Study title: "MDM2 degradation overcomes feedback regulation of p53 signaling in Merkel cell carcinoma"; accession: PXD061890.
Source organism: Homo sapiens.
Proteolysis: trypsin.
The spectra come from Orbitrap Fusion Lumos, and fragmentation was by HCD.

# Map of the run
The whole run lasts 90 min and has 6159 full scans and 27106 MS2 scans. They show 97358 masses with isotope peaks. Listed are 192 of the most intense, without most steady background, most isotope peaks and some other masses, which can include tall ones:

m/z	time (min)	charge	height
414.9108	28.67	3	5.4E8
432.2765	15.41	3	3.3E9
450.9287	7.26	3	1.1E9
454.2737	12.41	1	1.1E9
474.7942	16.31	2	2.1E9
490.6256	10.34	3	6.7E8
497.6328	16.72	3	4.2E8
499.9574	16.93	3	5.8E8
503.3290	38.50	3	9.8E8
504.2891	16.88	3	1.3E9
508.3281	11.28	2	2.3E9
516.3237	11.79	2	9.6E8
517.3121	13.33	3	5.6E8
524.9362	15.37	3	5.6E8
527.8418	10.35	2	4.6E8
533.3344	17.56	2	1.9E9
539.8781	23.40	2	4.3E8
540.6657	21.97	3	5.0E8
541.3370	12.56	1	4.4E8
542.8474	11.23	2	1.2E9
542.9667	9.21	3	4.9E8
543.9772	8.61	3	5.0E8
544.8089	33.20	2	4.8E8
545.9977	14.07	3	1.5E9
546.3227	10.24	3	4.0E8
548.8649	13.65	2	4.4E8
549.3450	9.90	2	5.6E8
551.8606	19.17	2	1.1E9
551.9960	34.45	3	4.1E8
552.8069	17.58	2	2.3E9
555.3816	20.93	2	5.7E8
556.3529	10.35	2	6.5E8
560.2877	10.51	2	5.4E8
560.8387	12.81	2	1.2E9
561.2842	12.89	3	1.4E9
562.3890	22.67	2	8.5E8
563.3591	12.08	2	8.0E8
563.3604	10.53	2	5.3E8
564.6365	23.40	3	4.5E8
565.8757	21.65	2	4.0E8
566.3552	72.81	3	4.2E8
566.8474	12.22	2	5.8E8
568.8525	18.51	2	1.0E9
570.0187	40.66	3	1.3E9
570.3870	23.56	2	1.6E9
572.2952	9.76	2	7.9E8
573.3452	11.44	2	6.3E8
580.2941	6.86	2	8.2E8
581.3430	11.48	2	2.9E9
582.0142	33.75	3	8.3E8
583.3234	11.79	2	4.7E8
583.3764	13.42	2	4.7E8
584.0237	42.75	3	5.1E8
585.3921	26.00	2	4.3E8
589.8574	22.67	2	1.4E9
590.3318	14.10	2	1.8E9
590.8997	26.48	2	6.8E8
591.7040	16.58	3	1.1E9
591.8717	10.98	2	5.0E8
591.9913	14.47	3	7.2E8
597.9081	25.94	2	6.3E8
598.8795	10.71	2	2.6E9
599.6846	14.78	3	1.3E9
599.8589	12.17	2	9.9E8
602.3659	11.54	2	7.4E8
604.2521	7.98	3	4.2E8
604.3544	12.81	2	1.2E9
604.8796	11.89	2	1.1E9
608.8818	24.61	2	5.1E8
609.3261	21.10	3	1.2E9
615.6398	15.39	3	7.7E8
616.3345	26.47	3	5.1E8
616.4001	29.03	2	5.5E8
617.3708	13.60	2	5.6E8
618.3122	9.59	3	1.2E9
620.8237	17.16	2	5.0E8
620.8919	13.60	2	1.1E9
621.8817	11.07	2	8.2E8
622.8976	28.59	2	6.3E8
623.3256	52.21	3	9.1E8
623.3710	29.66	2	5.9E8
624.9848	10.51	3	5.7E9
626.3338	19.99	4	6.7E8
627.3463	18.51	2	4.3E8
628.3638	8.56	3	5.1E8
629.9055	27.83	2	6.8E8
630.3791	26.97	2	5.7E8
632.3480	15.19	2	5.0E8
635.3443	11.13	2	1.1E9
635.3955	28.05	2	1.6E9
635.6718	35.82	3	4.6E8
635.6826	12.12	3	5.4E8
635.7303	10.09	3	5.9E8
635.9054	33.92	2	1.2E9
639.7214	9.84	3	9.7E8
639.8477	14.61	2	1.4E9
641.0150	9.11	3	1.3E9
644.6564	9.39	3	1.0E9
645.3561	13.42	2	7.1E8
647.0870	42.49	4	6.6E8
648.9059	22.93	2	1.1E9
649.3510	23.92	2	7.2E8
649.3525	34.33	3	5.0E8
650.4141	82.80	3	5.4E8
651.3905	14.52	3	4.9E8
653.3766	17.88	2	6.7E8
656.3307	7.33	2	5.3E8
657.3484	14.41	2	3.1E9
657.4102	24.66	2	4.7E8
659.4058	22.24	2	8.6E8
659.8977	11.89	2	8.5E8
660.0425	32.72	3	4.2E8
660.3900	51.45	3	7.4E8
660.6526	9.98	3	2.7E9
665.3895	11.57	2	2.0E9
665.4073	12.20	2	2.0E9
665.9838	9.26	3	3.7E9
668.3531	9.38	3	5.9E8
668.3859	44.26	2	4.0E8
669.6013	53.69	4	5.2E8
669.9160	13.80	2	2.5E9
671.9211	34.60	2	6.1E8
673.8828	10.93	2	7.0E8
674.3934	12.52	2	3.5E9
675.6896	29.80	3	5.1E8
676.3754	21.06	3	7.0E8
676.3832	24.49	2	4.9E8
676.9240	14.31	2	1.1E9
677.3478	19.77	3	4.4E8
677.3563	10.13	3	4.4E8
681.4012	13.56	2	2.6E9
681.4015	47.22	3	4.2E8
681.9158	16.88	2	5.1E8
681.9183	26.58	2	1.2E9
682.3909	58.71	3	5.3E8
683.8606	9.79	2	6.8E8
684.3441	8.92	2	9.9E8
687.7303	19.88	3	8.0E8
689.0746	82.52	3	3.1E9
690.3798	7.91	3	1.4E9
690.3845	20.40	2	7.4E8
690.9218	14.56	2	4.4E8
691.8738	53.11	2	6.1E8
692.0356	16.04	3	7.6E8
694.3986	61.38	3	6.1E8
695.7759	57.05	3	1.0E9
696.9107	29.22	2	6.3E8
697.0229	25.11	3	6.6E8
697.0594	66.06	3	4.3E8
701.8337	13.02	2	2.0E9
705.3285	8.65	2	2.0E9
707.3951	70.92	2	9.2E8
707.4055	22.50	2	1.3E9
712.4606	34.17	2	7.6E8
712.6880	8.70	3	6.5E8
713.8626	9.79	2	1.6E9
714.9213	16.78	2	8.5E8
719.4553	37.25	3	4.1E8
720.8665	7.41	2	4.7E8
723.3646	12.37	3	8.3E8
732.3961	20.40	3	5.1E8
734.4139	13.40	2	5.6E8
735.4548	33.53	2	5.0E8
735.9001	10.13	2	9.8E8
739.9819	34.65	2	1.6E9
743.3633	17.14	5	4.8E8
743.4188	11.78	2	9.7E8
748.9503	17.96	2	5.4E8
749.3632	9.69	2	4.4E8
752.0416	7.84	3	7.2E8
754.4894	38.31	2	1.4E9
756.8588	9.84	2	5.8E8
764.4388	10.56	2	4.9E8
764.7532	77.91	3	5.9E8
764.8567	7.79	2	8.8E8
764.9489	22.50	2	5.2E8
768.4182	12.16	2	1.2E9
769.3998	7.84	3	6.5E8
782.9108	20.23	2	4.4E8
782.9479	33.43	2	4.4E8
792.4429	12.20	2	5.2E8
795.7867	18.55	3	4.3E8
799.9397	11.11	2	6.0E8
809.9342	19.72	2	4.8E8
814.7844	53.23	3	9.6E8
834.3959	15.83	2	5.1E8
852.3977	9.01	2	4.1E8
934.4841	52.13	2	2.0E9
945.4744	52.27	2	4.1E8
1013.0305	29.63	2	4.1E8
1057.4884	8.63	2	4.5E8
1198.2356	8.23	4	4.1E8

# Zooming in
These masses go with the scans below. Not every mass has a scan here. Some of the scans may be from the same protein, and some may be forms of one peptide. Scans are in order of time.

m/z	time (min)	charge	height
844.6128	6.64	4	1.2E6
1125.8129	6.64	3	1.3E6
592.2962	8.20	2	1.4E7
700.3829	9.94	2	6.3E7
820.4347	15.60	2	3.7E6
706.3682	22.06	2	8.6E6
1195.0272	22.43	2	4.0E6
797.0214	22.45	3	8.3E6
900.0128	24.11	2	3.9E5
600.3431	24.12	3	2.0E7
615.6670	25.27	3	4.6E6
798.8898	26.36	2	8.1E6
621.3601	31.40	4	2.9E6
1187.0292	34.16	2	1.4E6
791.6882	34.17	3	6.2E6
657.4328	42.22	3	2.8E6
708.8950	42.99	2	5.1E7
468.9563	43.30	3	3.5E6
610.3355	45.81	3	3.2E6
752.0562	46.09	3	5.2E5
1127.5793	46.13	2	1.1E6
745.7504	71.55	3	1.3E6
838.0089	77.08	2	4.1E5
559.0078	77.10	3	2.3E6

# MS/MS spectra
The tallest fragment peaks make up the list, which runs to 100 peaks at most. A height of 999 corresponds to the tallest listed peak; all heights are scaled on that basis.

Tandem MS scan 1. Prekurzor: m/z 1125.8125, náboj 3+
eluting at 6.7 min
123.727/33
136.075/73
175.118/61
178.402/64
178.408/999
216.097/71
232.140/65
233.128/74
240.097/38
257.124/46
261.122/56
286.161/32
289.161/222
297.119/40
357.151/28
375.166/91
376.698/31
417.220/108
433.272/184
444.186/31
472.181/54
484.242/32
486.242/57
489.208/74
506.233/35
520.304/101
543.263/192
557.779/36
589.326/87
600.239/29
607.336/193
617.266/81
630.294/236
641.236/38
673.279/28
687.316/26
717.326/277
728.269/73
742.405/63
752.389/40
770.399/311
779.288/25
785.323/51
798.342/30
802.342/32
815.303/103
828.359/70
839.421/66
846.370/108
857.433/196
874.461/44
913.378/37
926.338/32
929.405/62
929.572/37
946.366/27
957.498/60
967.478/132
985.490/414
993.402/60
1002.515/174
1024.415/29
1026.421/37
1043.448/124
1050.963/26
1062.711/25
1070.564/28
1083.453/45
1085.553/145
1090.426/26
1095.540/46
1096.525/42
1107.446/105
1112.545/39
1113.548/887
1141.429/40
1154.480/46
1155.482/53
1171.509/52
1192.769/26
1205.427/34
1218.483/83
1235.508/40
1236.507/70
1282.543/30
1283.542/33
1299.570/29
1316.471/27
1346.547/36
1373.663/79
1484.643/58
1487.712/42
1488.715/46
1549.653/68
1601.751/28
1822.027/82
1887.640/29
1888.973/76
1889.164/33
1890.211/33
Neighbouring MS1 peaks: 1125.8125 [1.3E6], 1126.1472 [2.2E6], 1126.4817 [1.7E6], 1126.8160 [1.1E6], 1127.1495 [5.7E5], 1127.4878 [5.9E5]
Matched peaks:
  136.075 Y immonium
  175.118 y1
  216.097 internal-SQ
  232.140 y2
  233.128 internal-PY-CO
  257.124 internal-QQ
  261.122 internal-PY
  289.161 y3
  357.151 internal-NNQ
  375.166 internal-PYN
  417.220 y4
  433.272 b1
  486.242 y5-H3PO4
  489.208 internal-PYNN
  520.304 b2
  543.263 y6-H3PO4
  589.326 b3-H2O
  607.336 b3
  617.266 internal-PYNNQ
  630.294 y7-H3PO4
  641.236 y6
  717.326 y8-H3PO4
  728.269 y7
  742.405 a4
  752.389 b4-H2O
  770.399 b4
  815.303 y8
  839.421 b5-H2O
  846.370 y9-H3PO4
  857.433 b5
  926.338 y9-H2O
  957.498 a6
  967.478 b6-H2O
  985.490 b6
  993.402 y10-H3PO4
  1085.553 a7
  1095.540 b7-H2O
  1096.525 b7-NH3
  1107.446 y11-H3PO4
  1113.548 b7
  1141.429 y11-CH4SO
  1205.427 y11
  1235.508 y12-H3PO4
  1373.663 b9
  1487.712 b10
  1488.715 b10 13C
  1601.751 b11
Best candidate: [+304.2071]-QSSYSQQPYNNQGQQQNM[+15.9949]ESSGS[+79.9663]QGGR - very high, 99%
From: TATA-binding protein-associated factor 2N (TAF15, Q92804)

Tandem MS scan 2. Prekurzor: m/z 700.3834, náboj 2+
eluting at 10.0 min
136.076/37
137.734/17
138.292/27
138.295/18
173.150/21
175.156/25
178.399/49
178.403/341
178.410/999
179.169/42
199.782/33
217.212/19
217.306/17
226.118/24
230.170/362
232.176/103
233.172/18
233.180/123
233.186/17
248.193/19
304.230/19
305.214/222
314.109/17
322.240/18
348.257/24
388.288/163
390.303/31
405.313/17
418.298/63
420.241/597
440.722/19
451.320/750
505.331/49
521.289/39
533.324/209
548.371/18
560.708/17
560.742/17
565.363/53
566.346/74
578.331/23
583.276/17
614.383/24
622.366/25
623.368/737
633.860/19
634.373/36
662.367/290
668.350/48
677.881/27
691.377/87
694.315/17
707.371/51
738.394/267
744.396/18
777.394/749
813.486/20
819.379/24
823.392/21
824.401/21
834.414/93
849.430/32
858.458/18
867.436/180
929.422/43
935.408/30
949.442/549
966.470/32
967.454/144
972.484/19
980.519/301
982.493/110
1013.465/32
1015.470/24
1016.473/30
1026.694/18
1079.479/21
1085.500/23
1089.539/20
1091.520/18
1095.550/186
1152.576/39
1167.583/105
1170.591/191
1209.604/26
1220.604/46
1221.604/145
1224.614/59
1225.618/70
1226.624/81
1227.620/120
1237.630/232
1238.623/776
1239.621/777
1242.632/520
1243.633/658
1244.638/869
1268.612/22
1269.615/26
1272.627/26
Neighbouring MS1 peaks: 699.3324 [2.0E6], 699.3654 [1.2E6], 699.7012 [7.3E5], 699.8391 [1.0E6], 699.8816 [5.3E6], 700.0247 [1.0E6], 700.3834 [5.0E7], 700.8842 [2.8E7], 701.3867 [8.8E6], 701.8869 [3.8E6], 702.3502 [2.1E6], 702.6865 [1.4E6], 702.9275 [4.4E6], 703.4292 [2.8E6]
Matched peaks:
  305.214 intact tag
  420.241 b1
  451.320 y1
  505.331 a2
  533.324 b2
  566.346 y2
  623.368 y3
  634.373 a3
  662.367 b3
  691.377 precursor-H2O++
  738.394 y4
  777.394 b4
  834.414 b5
  849.430 y5-H2O
  867.436 y5
  949.442 b6
  980.519 y6
Best candidate: [+304.2071]-DIEDGDK[+304.2071] - very high, 99%
From: Cullin-4B (CUL4B, Q13620)

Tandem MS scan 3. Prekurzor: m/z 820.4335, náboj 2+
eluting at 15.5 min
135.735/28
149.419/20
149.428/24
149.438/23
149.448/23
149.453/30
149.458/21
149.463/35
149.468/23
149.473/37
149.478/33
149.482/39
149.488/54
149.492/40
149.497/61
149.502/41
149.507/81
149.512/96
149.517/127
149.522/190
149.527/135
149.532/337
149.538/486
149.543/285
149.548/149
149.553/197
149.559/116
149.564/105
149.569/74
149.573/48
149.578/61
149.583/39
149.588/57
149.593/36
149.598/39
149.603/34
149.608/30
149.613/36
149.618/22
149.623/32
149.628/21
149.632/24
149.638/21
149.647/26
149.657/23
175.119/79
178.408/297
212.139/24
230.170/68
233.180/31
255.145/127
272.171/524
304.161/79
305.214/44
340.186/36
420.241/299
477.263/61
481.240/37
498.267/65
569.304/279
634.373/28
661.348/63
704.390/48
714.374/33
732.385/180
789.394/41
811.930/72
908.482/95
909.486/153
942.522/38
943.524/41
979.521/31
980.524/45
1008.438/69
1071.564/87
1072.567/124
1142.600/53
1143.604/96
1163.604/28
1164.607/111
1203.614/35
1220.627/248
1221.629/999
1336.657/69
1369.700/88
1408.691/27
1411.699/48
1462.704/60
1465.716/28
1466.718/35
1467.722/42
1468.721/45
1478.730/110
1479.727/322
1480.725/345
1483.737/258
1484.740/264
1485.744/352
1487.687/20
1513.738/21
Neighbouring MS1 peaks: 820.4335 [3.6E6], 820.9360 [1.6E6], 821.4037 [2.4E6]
Matched peaks:
  175.119 y1
  255.145 y2-NH3
  272.171 y2
  305.214 intact tag
  340.186 internal-PLE
  420.241 b1
  477.263 b2
  481.240 y4-NH3
  498.267 y4
  569.304 y5
  661.348 b4
  704.390 a5
  714.374 b5-H2O
  732.385 b5
  908.482 y8
  942.522 b7
  943.524 b7 13C
  979.521 y9
  1071.564 b8
  1142.600 b9
  1163.604 y11
  1220.627 y12
Best candidate: [+304.2071]-DGPSAPLEAPEPR - very high, 99%
From: Mitogen-activated protein kinase 7 (MAPK7, Q13164)

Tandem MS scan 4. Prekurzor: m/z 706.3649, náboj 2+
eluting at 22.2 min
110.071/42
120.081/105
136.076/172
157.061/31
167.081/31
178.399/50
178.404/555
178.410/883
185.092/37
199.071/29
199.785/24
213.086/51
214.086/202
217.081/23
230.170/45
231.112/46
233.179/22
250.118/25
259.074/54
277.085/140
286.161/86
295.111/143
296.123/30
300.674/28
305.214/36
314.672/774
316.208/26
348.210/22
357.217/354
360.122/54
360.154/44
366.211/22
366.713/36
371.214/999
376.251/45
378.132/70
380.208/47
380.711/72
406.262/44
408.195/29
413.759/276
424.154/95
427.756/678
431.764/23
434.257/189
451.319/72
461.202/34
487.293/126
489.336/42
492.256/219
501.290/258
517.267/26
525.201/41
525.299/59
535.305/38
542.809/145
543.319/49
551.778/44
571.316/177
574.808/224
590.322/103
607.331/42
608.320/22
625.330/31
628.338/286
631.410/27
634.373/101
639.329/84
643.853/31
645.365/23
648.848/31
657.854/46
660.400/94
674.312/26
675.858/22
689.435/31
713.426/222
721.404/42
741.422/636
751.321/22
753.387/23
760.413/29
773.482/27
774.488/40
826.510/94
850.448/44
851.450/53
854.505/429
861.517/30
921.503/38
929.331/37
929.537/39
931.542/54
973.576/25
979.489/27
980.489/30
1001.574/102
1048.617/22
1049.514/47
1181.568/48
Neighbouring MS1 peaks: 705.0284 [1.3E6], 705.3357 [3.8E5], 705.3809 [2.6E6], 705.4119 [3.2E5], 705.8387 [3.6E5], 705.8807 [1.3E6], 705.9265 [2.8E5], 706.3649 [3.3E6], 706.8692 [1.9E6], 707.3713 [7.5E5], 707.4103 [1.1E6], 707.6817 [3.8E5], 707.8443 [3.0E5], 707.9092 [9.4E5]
Matched peaks: no assignments
Best candidate: unassigned

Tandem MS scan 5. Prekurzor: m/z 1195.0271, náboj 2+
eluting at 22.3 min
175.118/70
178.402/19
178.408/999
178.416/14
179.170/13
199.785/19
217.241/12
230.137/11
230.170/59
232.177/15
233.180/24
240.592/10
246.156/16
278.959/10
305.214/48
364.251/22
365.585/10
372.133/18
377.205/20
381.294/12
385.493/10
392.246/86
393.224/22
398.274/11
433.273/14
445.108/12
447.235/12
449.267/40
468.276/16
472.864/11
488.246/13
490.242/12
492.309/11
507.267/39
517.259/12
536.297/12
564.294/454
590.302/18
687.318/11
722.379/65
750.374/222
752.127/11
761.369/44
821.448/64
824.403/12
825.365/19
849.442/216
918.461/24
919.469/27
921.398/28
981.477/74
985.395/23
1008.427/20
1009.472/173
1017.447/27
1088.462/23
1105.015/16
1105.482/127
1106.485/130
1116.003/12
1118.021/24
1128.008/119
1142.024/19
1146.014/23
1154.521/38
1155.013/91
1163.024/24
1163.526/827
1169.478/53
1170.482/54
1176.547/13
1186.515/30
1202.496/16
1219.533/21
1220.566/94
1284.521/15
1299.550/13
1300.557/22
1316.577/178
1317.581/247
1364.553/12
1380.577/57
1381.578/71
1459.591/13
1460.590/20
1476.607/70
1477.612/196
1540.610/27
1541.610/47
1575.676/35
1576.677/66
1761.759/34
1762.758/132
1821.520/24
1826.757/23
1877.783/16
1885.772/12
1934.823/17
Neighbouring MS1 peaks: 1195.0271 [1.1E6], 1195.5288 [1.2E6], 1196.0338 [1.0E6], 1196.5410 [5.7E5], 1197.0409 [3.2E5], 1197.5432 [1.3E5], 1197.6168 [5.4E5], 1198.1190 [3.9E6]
Matched peaks:
  175.118 y1
  246.156 y2
  305.214 intact tag
  364.251 a1
  372.133 internal-C[+57.0215]PN
  392.246 b1
  393.224 y3
  449.267 b2
  490.242 y4-NH3
  507.267 y4
  536.297 a3
  564.294 b3
  590.302 y5-CH4SO
  722.379 a4
  750.374 b4
  761.369 y7-CH4SO
  821.448 a5
  825.365 y7
  849.442 b5
  921.398 y8-CH4SO
  981.477 a6
  985.395 y8
  1008.427 y9-CH4SO
  1009.472 b6
  1105.482 y10-CH4SO
  1106.485 y10-CH4SO 13C
  1163.024 precursor-CH4SO++
  1169.478 y10
  1170.482 y10 13C
  1186.515 precursor-NH3++
  1219.533 y11-CH4SO
  1220.566 b8
  1316.577 y12-CH4SO
  1317.581 y12-CH4SO 13C
  1380.577 y12
  1381.578 y12 13C
  1476.607 y13-CH4SO
  1540.610 y13
  1541.610 y13 13C
  1575.676 y14-CH4SO
  1576.677 y14-CH4SO 13C
  1761.759 y15-CH4SO
Best candidate: [+304.2071]-SGDWVC[+57.0215]PNPSC[+57.0215]GNM[+15.9949]NFAR - very high, 99%
From: TATA-binding protein-associated factor 2N (TAF15, Q92804)

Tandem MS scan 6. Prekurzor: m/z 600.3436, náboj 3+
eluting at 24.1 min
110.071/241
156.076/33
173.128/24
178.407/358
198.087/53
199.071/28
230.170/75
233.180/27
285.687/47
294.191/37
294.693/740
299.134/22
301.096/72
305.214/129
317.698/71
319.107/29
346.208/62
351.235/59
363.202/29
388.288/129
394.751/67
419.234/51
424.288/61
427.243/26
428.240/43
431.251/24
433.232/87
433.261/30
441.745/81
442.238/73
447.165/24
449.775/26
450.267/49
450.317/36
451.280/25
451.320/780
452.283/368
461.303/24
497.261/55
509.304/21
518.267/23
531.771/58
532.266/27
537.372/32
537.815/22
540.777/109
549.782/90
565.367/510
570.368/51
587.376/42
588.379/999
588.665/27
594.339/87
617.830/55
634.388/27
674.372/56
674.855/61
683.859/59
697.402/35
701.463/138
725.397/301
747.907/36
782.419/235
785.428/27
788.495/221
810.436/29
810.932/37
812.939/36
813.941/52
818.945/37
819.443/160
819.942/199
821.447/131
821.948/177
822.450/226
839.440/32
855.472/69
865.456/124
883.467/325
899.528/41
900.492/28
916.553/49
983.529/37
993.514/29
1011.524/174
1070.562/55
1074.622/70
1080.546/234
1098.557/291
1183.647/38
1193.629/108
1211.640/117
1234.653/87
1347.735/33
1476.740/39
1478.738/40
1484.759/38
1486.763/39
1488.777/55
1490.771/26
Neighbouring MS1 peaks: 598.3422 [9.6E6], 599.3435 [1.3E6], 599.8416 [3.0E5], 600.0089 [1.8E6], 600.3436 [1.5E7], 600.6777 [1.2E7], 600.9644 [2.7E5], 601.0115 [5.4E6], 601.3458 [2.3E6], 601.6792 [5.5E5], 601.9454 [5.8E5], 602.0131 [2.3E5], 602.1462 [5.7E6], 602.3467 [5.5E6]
Matched peaks:
  110.071 H immonium
  294.693 y2++
  301.096 internal-C[+57.0215]GT-H2O
  305.214 intact tag
  319.107 internal-C[+57.0215]GT
  351.235 y3++
  394.751 y4++
  424.288 a1
  447.165 internal-C[+57.0215]GTQ
  449.775 y5-H2O++
  450.267 y5-NH3++
  451.320 y1
  452.283 b1
  509.304 y6++
  537.372 a2
  537.815 y7++
  565.367 b2
  570.368 y2-H2O
  588.379 y2
  594.339 precursor-H2O+++
  617.830 y8++
  674.372 y9++
  674.855 b9++
  697.402 a3
  701.463 y3
  725.397 b3
  782.419 b4
  788.495 y4
  855.472 a5
  865.456 b5-H2O
  883.467 b5
  899.528 y5-NH3
  916.553 y5
  983.529 a6
  993.514 b6-H2O
  1011.524 b6
  1070.562 a7
  1074.622 y7
  1080.546 b7-H2O
  1098.557 b7
  1183.647 a8
  1193.629 b8-H2O
  1211.640 b8
  1234.653 y8
  1347.735 y9
Best candidate: [+304.2071]-FIC[+57.0215]GTQSIHK[+304.2071] - very high, 99%
From: 2-amino-3-ketobutyrate coenzyme A ligase, mitochondrial (GCAT, O75600)

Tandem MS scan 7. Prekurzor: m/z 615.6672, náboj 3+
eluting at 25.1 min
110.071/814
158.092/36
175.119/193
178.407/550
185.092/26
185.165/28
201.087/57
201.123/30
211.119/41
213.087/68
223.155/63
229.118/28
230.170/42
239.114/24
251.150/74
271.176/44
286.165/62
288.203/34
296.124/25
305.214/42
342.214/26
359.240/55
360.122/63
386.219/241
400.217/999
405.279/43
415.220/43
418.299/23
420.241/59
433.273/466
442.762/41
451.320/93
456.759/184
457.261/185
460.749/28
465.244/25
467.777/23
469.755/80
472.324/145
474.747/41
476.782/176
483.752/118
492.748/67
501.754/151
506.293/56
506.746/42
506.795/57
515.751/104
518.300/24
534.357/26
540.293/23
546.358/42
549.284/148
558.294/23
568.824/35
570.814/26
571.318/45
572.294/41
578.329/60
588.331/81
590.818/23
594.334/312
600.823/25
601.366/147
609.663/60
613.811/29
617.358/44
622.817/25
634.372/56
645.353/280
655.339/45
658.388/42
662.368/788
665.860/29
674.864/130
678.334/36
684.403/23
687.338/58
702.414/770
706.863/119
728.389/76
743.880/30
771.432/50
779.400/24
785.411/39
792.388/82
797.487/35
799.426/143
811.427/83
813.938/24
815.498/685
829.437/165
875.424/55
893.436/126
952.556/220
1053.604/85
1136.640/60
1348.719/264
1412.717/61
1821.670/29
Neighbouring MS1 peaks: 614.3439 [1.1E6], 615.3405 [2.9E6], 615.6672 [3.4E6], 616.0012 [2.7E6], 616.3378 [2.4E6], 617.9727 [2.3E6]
Matched peaks:
  110.071 H immonium
  158.092 y1-NH3
  175.119 y1
  185.092 internal-PD-CO
  211.119 internal-TH-CO
  213.087 internal-PD
  223.155 internal-HL-CO
  239.114 internal-TH
  251.150 internal-HL
  271.176 y2-NH3
  288.203 y2
  305.214 intact tag
  342.214 y3-NH3
  359.240 y3
  360.122 internal-PDM[+15.9949]
  405.279 a1
  415.220 internal-TELA
  433.273 b1
  467.777 y8-H2O++
  472.324 y4
  476.782 y8++
  506.746 b6-H2O++
  515.751 b6++
  518.300 y9-H2O++
  568.824 y10-CH4SO++
  572.294 b7++
  594.334 precursor-CH4SO+++
  600.823 y10++
  601.366 y5
  609.663 precursor-H2O+++
  613.811 b8-H2O++
  617.358 a3
  622.817 b8++
  645.353 b3
  674.864 y12-CH4SO++
  678.334 b9-H2O++
  684.403 y6-H2O
  687.338 b9++
  702.414 y6
  706.863 y12++
  728.389 b4-CH4SO
  743.880 b10++
  779.400 b11++
  792.388 b4
  797.487 y7-H2O
  815.498 y7
  829.437 b5-CH4SO
  875.424 b5-H2O
  893.436 b5
  952.556 y8
  1053.604 y9
  1136.640 y10-CH4SO
  1348.719 y12-CH4SO
  1412.717 y12
Best candidate: [+304.2071]-QPDM[+15.9949]THLTELALR - very high, 99%
From: VPS35 endosomal protein-sorting factor-like (VPS35L, Q7Z3J2)

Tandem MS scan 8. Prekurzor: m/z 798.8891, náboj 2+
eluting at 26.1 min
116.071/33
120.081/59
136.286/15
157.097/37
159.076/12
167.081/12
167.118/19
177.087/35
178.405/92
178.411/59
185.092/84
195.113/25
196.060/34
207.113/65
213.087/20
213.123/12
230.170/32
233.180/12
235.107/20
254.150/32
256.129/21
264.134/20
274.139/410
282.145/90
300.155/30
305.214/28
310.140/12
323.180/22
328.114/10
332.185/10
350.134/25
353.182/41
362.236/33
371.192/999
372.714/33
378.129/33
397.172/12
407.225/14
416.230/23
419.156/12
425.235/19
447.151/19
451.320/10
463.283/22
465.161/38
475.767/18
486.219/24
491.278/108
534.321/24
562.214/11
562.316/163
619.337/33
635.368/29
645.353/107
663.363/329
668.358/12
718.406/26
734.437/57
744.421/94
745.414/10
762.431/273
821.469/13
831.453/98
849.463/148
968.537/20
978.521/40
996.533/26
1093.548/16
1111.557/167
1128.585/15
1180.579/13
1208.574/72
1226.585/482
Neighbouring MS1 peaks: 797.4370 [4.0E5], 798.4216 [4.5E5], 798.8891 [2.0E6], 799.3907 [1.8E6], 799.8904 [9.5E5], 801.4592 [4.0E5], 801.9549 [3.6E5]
Matched peaks:
  120.081 F immonium
  157.097 internal-PS-CO
  159.076 y2-H2O
  167.081 internal-PS-H2O
  167.118 internal-PP-CO
  177.087 y2
  185.092 internal-PS
  195.113 internal-PP
  207.113 internal-SF-CO
  213.087 internal-DP
  235.107 internal-SF
  256.129 y3-H2O
  264.134 internal-PPS-H2O
  274.139 y3
  282.145 internal-PPS
  305.214 intact tag
  310.140 internal-DPP
  328.114 internal-DDP
  350.134 internal-SFD
  353.182 y4-H2O
  362.236 b1
  371.192 y4
  378.129 internal-FDD
  397.172 internal-DPPS
  463.283 a2
  465.161 internal-SFDD
  486.219 y5
  491.278 b2
  534.321 a3
  562.316 b3
  635.368 a4
  645.353 b4-H2O
  663.363 b4
  734.437 a5
  744.421 b5-H2O
  762.431 b5
  821.469 a6
  831.453 b6-H2O
  849.463 b6
  968.537 a7
  978.521 b7-H2O
  996.533 b7
  1093.548 b8-H2O
  1111.557 b8
  1208.574 b9-H2O
  1226.585 b9
Best candidate: [+304.2071]-GEATVSFDDPPSA - very high, 99%
From: TATA-binding protein-associated factor 2N (TAF15, Q92804) (or a close relative)

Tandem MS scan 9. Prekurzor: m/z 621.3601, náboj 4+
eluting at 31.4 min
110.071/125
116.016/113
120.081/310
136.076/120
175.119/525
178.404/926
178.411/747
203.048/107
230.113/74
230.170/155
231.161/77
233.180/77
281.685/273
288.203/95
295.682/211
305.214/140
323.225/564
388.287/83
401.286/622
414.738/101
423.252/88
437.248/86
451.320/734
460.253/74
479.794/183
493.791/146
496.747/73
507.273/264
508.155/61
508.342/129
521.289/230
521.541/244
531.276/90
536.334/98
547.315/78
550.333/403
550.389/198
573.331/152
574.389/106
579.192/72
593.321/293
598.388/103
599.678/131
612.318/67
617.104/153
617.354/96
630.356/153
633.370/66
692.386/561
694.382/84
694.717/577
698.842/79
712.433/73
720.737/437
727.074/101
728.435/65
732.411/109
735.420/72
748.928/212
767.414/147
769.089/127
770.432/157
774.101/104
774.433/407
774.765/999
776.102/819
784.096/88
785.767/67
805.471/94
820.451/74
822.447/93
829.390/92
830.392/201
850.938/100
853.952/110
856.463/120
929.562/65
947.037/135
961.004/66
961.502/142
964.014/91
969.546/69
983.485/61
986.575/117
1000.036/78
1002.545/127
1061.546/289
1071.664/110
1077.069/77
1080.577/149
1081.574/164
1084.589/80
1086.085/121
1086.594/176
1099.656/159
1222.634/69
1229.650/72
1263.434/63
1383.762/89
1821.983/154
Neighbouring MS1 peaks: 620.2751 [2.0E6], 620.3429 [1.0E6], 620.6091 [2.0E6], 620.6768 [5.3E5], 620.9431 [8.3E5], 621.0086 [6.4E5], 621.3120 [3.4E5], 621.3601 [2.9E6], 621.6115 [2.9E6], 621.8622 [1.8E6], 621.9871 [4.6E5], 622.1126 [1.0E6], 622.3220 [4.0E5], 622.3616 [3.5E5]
Matched peaks: no assignments
Best candidate: not identified

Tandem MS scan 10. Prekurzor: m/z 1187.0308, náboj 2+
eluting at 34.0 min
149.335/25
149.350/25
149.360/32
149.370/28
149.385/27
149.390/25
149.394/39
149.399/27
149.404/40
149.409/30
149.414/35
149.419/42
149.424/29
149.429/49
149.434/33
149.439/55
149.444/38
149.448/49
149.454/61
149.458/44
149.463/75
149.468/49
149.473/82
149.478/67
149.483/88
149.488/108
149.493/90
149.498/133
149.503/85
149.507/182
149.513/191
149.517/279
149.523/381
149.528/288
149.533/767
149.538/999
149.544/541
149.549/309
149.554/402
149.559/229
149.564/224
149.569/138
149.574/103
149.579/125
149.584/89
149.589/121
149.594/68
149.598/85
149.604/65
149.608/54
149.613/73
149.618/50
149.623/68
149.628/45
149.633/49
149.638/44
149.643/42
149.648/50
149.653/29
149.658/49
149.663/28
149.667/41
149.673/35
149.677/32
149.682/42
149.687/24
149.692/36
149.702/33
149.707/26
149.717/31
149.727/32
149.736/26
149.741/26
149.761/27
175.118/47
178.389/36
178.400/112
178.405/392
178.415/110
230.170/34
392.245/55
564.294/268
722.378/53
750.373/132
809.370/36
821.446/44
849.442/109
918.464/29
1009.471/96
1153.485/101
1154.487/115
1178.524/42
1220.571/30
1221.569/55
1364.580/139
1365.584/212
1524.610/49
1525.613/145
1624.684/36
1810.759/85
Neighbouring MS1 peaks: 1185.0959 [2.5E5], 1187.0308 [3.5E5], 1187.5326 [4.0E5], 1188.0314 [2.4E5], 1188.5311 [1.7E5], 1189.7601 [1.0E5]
Compared with scan 5, the neutral mass is about 15.99 Da lighter. Shared peaks include scan 5's b1, b3, b4, b5, b6, b8 and y1. Shifted by that mass: that scan's y7 to 809.370, y10 to 1153.485, y12 to 1364.580, y13 to 1524.610.
Matched peaks:
  175.118 y1
  392.245 b1
  564.294 b3
  722.378 a4
  750.373 b4
  809.370 y7
  821.446 a5
  849.442 b5
  1009.471 b6
  1153.485 y10
  1154.487 y10 13C
  1220.571 b8
  1364.580 y12
  1365.584 y12 13C
  1524.610 y13
Best candidate: [+304.2071]-SGDWVC[+57.0215]PNPSC[+57.0215]GNMNFAR - high, 90%
From: TATA-binding protein-associated factor 2N (TAF15, Q92804)

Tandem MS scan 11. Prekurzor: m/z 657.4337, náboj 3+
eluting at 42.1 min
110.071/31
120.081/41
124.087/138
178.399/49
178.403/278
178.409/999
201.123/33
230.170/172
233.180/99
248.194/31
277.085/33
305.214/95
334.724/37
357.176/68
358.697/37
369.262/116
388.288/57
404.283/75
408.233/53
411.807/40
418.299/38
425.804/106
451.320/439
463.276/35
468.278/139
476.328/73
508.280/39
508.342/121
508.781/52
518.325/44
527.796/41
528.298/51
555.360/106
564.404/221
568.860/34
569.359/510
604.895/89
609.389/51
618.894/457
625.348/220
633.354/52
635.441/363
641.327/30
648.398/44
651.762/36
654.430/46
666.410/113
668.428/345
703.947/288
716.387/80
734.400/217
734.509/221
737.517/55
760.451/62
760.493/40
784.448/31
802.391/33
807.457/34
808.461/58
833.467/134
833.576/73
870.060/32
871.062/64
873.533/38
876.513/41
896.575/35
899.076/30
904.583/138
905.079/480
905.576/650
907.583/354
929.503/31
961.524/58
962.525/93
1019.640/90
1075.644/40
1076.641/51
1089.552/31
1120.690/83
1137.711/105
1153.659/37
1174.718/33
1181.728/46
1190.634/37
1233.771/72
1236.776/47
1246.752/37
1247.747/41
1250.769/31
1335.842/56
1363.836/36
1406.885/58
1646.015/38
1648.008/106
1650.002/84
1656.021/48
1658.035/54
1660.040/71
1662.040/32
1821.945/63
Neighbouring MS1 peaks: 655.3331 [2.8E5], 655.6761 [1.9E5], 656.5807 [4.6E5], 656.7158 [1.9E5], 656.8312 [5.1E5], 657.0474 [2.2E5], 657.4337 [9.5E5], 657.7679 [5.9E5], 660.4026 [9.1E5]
Matched peaks:
  305.214 intact tag
  369.262 b1++
  425.804 b2++
  451.320 y1
  476.328 b3++
  564.404 y2
  569.359 b5++
  618.894 b6++
  635.441 y3
  651.762 precursor-NH3+++
  668.428 b7++
  703.947 b8++
  734.509 y4
  737.517 b1
  760.493 b9++
  833.576 y5
  1019.640 y7
  1120.690 y8
  1137.711 b5
  1233.771 y9
  1236.776 b6
  1335.842 b7
  1406.885 b8
Best candidate: [+304.2071]-K[+304.2071]LTGEVVALK[+304.2071] - very high, 99%
From: Cyclin-dependent kinase 2 (CDK2, P24941)

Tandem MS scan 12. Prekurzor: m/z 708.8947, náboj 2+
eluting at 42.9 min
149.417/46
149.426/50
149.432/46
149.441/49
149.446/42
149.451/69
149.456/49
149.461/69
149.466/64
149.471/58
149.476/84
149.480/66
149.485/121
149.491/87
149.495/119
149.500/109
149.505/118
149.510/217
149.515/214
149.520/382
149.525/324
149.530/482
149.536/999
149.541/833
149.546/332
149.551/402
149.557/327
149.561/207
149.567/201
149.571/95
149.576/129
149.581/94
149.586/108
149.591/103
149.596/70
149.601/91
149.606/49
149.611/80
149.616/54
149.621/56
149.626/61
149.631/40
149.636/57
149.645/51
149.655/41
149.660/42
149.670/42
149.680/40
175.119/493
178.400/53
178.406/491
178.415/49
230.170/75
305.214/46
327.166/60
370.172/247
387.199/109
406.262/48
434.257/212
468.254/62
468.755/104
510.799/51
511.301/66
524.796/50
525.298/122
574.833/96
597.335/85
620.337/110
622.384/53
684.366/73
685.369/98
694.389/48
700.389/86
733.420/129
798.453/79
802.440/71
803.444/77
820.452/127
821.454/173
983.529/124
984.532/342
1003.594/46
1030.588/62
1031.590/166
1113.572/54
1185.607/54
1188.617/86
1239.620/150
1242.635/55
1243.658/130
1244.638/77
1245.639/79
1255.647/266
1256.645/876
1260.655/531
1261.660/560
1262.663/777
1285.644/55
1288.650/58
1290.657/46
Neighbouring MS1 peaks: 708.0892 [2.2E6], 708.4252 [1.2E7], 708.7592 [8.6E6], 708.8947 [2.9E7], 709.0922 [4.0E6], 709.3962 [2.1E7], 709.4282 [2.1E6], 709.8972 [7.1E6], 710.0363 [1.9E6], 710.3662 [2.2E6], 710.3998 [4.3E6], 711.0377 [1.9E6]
Matched peaks:
  175.119 y1
  305.214 intact tag
  370.172 y3-NH3
  387.199 y3
  406.262 a1
  434.257 b1
  597.335 y5
  620.337 b2
  684.366 y6
  733.420 b3
  802.440 b4-H2O
  820.452 b4
  983.529 y8
  1030.588 b6
Best candidate: [+304.2071]-EWLSPLPDR - high, 90%
From: Protein IWS1 homolog (IWS1, Q96ST2)

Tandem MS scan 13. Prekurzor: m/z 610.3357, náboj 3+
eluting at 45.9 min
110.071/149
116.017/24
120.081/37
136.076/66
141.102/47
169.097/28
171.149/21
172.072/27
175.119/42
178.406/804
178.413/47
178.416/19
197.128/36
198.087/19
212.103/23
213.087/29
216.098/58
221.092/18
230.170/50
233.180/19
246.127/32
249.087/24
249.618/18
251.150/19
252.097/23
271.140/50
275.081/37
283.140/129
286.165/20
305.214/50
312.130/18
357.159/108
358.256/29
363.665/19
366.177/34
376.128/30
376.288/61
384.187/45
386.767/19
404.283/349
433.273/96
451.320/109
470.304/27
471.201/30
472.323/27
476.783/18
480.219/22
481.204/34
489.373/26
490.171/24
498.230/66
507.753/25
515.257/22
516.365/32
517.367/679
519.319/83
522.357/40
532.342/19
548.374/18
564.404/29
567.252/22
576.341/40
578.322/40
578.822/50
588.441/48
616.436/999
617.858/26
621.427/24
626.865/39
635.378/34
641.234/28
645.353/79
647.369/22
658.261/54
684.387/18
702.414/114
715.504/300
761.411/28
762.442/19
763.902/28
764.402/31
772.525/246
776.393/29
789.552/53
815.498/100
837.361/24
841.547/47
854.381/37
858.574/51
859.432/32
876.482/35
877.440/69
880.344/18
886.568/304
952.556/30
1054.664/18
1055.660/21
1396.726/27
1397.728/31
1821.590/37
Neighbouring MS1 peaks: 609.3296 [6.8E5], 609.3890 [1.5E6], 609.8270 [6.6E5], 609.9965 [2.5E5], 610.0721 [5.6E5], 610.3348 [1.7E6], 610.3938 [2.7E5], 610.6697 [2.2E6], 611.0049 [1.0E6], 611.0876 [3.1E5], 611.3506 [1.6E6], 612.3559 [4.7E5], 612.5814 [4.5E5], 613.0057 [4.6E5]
Compared with scan 7, the neutral mass is about 15.99 Da lighter. Recurring here: that scan's b1, b3, y1, y4, y6, y7, y8 and y8++. Shifted by that mass, divided by the ion's charge: scan 7's b4 to 776.393, b5 to 877.440, b6++ to 507.753, y12 to 1396.726.
Matched peaks:
  110.071 H immonium
  175.119 y1
  305.214 intact tag
  433.273 b1
  472.323 y4
  476.783 y8++
  507.753 b6++
  645.353 b3
  702.414 y6
  776.393 b4
  815.498 y7
  859.432 b5-H2O
  877.440 b5
  952.556 y8
  1396.726 y12
  1397.728 y12 13C
Best candidate: [+304.2071]-QPDMTHLTELALR - high, 90%
From: VPS35 endosomal protein-sorting factor-like (VPS35L, Q7Z3J2)

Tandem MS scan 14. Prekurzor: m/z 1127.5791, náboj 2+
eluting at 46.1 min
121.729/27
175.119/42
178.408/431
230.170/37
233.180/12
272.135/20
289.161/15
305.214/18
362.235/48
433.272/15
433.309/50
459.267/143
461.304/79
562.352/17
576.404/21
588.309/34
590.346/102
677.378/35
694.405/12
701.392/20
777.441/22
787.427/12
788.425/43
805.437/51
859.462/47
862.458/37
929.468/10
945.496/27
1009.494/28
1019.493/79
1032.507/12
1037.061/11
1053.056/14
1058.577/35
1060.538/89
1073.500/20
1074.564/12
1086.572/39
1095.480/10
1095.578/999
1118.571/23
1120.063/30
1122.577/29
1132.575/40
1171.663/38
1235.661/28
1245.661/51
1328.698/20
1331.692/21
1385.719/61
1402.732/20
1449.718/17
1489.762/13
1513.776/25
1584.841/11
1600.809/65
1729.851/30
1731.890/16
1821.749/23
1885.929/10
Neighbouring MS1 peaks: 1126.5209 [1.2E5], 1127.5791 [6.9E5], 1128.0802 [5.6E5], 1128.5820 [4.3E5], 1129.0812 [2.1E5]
Matched peaks:
  175.119 y1
  272.135 y2-NH3
  289.161 y2
  305.214 intact tag
  362.235 b1
  433.309 a2
  459.267 y4
  461.304 b2
  562.352 a3
  588.309 y5
  590.346 b3
  677.378 b4
  701.392 y6
  777.441 a5
  787.427 b5-H2O
  788.425 y7
  805.437 b5
  859.462 y8
  862.458 b6
  945.496 b7-CH4SO
  1009.494 b7
  1019.493 y9
  1058.577 b8-CH4SO
  1095.578 precursor-CH4SO++
  1118.571 precursor-H2O++
  1122.577 b8
  1132.575 y10
  1171.663 b9-CH4SO
  1235.661 b9
  1245.661 y11
  1328.698 y12-CH4SO
  1331.692 b10-CH4SO
  1385.719 y13-CH4SO
  1402.732 b11-CH4SO
  1449.718 y13
  1489.762 b12-CH4SO
  1513.776 y14-CH4SO
  1600.809 y15-CH4SO
  1729.851 y16-CH4SO
  1731.890 b14-CH4SO
Best candidate: [+304.2071]-GVESQGM[+15.9949]LLC[+57.0215]ASIEGINR - very high, 99%
From: Tyrosine--tRNA ligase, cytoplasmic (YARS1, P54577)

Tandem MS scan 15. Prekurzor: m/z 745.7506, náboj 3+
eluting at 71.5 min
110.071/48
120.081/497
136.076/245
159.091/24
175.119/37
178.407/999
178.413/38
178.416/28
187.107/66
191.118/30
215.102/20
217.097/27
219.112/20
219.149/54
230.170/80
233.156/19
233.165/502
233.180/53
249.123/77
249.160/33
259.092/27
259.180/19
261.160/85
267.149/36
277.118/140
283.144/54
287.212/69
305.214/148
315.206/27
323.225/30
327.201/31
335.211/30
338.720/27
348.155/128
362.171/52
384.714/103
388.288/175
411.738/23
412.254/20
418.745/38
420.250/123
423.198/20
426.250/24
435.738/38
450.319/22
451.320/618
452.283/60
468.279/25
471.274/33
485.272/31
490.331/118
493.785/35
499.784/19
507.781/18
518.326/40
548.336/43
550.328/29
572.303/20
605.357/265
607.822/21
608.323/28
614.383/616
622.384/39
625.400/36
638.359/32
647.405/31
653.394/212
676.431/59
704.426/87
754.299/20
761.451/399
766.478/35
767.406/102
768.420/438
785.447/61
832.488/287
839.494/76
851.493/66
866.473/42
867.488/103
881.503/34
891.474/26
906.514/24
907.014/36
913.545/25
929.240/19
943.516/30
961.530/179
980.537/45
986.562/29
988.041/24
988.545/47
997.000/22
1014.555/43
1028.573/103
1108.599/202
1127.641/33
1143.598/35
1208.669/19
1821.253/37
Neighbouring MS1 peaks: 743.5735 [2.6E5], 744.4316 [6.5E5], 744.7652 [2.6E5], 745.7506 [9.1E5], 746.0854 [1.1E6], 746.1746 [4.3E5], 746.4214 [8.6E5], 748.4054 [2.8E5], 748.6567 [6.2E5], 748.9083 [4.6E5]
Matched peaks:
  120.081 F immonium
  136.076 Y immonium
  187.107 internal-DV-CO
  191.118 internal-AF-CO
  215.102 internal-DV
  219.112 internal-AF
  233.165 a2
  249.123 internal-FE-CO
  261.160 b2
  277.118 internal-FE
  305.214 intact tag
  348.155 internal-FEA
  362.171 internal-DVF
  451.320 y1
  490.331 internal-GK[+304.2071]
  548.336 internal-K[+304.2071]D
  605.357 internal-GK[+304.2071]D
  614.383 y2
  647.405 internal-K[+304.2071]DV
  653.394 internal-YGK[+304.2071]
  704.426 internal-GK[+304.2071]DV
  761.451 y3
  766.478 internal-IYGK[+304.2071]
  768.420 internal-YGK[+304.2071]D
  832.488 y4
  906.514 y10++
  907.014 y10++ 13C
  913.545 b5
  943.516 y5-H2O
  961.530 y5
  988.041 y11++
  988.545 y11++ 13C
  1028.573 b6
  1108.599 y6
  1127.641 b7
Best candidate: FIYGK[+304.2071]DVFEAFYK[+304.2071] - very high, 99%
From: Cullin-4B (CUL4B, Q13620)

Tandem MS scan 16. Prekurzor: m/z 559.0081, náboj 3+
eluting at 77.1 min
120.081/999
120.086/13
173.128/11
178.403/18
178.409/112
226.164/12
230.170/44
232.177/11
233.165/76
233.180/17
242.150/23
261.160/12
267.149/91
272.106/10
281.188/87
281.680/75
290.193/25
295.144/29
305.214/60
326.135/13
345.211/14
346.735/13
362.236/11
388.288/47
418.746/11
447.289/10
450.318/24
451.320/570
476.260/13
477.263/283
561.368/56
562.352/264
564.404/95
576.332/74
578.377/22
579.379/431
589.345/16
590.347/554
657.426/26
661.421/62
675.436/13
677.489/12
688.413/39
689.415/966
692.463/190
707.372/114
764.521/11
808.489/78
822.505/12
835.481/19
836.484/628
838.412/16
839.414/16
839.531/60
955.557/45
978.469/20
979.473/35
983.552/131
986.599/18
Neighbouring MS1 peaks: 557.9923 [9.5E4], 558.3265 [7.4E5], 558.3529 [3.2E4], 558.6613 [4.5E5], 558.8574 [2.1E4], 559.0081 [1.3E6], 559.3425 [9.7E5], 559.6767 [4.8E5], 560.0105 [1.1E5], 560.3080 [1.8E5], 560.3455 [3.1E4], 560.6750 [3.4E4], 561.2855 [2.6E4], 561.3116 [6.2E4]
Matched peaks:
  120.081 F immonium
  226.164 y1++
  233.165 internal-FL-CO
  242.150 internal-LQ
  261.160 internal-FL
  267.149 internal-FF-CO
  281.680 y2-NH3++
  290.193 y2++
  295.144 internal-FF
  305.214 intact tag
  346.735 y3++
  362.236 b1
  451.320 y1
  477.263 b2
  561.368 y2-H2O
  562.352 a3
  579.379 y2
  590.347 b3
  661.421 a4
  675.436 y3-NH3
  689.415 b4
  692.463 y3
  808.489 a5
  822.505 y4-NH3
  836.484 b5
  839.531 y4
  955.557 a6
  983.552 b6
  986.599 y5
Best candidate: [+304.2071]-GDIVFFLQK[+304.2071] - very high, 99%
From: Exopolyphosphatase PRUNE1 (PRUNE1, Q86TP1)
Further peaks fit a co-eluting peptide: [+304.2071]-AAEMMASLLK[+304.2071] [z=3] - b2 447.289, y2 564.404, b3 576.332, y3 677.489, b4 707.372, y4 764.521, b5 838.412

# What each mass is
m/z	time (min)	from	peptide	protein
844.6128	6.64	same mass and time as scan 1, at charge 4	[+304.2071]-QSSYSQQPYNNQGQQQNM[+15.9949]ESSGS[+79.9663]QGGR	TAF15
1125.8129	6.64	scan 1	[+304.2071]-QSSYSQQPYNNQGQQQNM[+15.9949]ESSGS[+79.9663]QGGR	TAF15
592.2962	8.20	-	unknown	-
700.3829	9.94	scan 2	[+304.2071]-DIEDGDK[+304.2071]	CUL4B
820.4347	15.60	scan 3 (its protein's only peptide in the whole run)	[+304.2071]-DGPSAPLEAPEPR	MAPK7 (rests on one peptide)
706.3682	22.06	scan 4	unknown	-
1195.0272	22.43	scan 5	[+304.2071]-SGDWVC[+57.0215]PNPSC[+57.0215]GNM[+15.9949]NFAR	TAF15
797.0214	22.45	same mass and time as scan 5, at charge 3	[+304.2071]-SGDWVC[+57.0215]PNPSC[+57.0215]GNM[+15.9949]NFAR	TAF15
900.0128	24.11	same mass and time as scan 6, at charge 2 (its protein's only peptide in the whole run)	[+304.2071]-FIC[+57.0215]GTQSIHK[+304.2071]	GCAT (rests on one peptide)
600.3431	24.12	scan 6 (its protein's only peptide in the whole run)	[+304.2071]-FIC[+57.0215]GTQSIHK[+304.2071]	GCAT (rests on one peptide)
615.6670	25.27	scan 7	[+304.2071]-QPDM[+15.9949]THLTELALR	VPS35L
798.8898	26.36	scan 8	[+304.2071]-GEATVSFDDPPSA	TAF15 (or a close relative)
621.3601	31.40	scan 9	unknown	-
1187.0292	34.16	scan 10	[+304.2071]-SGDWVC[+57.0215]PNPSC[+57.0215]GNMNFAR	TAF15
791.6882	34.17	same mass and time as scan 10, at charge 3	[+304.2071]-SGDWVC[+57.0215]PNPSC[+57.0215]GNMNFAR	TAF15
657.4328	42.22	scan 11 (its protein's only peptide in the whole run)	[+304.2071]-K[+304.2071]LTGEVVALK[+304.2071]	CDK2 (rests on one peptide)
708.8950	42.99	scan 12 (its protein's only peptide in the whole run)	[+304.2071]-EWLSPLPDR	IWS1 (rests on one peptide)
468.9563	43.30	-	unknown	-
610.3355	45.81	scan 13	[+304.2071]-QPDMTHLTELALR	VPS35L
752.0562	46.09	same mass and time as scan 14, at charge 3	[+304.2071]-GVESQGM[+15.9949]LLC[+57.0215]ASIEGINR	YARS1
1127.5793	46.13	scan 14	[+304.2071]-GVESQGM[+15.9949]LLC[+57.0215]ASIEGINR	YARS1
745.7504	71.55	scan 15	FIYGK[+304.2071]DVFEAFYK[+304.2071]	CUL4B
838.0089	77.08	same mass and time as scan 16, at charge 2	[+304.2071]-GDIVFFLQK[+304.2071]	PRUNE1
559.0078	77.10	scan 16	[+304.2071]-GDIVFFLQK[+304.2071]	PRUNE1

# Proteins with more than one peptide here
- Scans 1, 5, 8 and 10: 3 peptides of TATA-binding protein-associated factor 2N (TAF15, Q92804). These scans cover residues 75-101, 284-296 and 355-372 of its 592 residues. 1 of the peptides could also come from a close relative.
- Scans 2 and 15: 2 peptides of Cullin-4B (CUL4B, Q13620). These scans cover residues 596-608 and 801-807 of its 913 residues.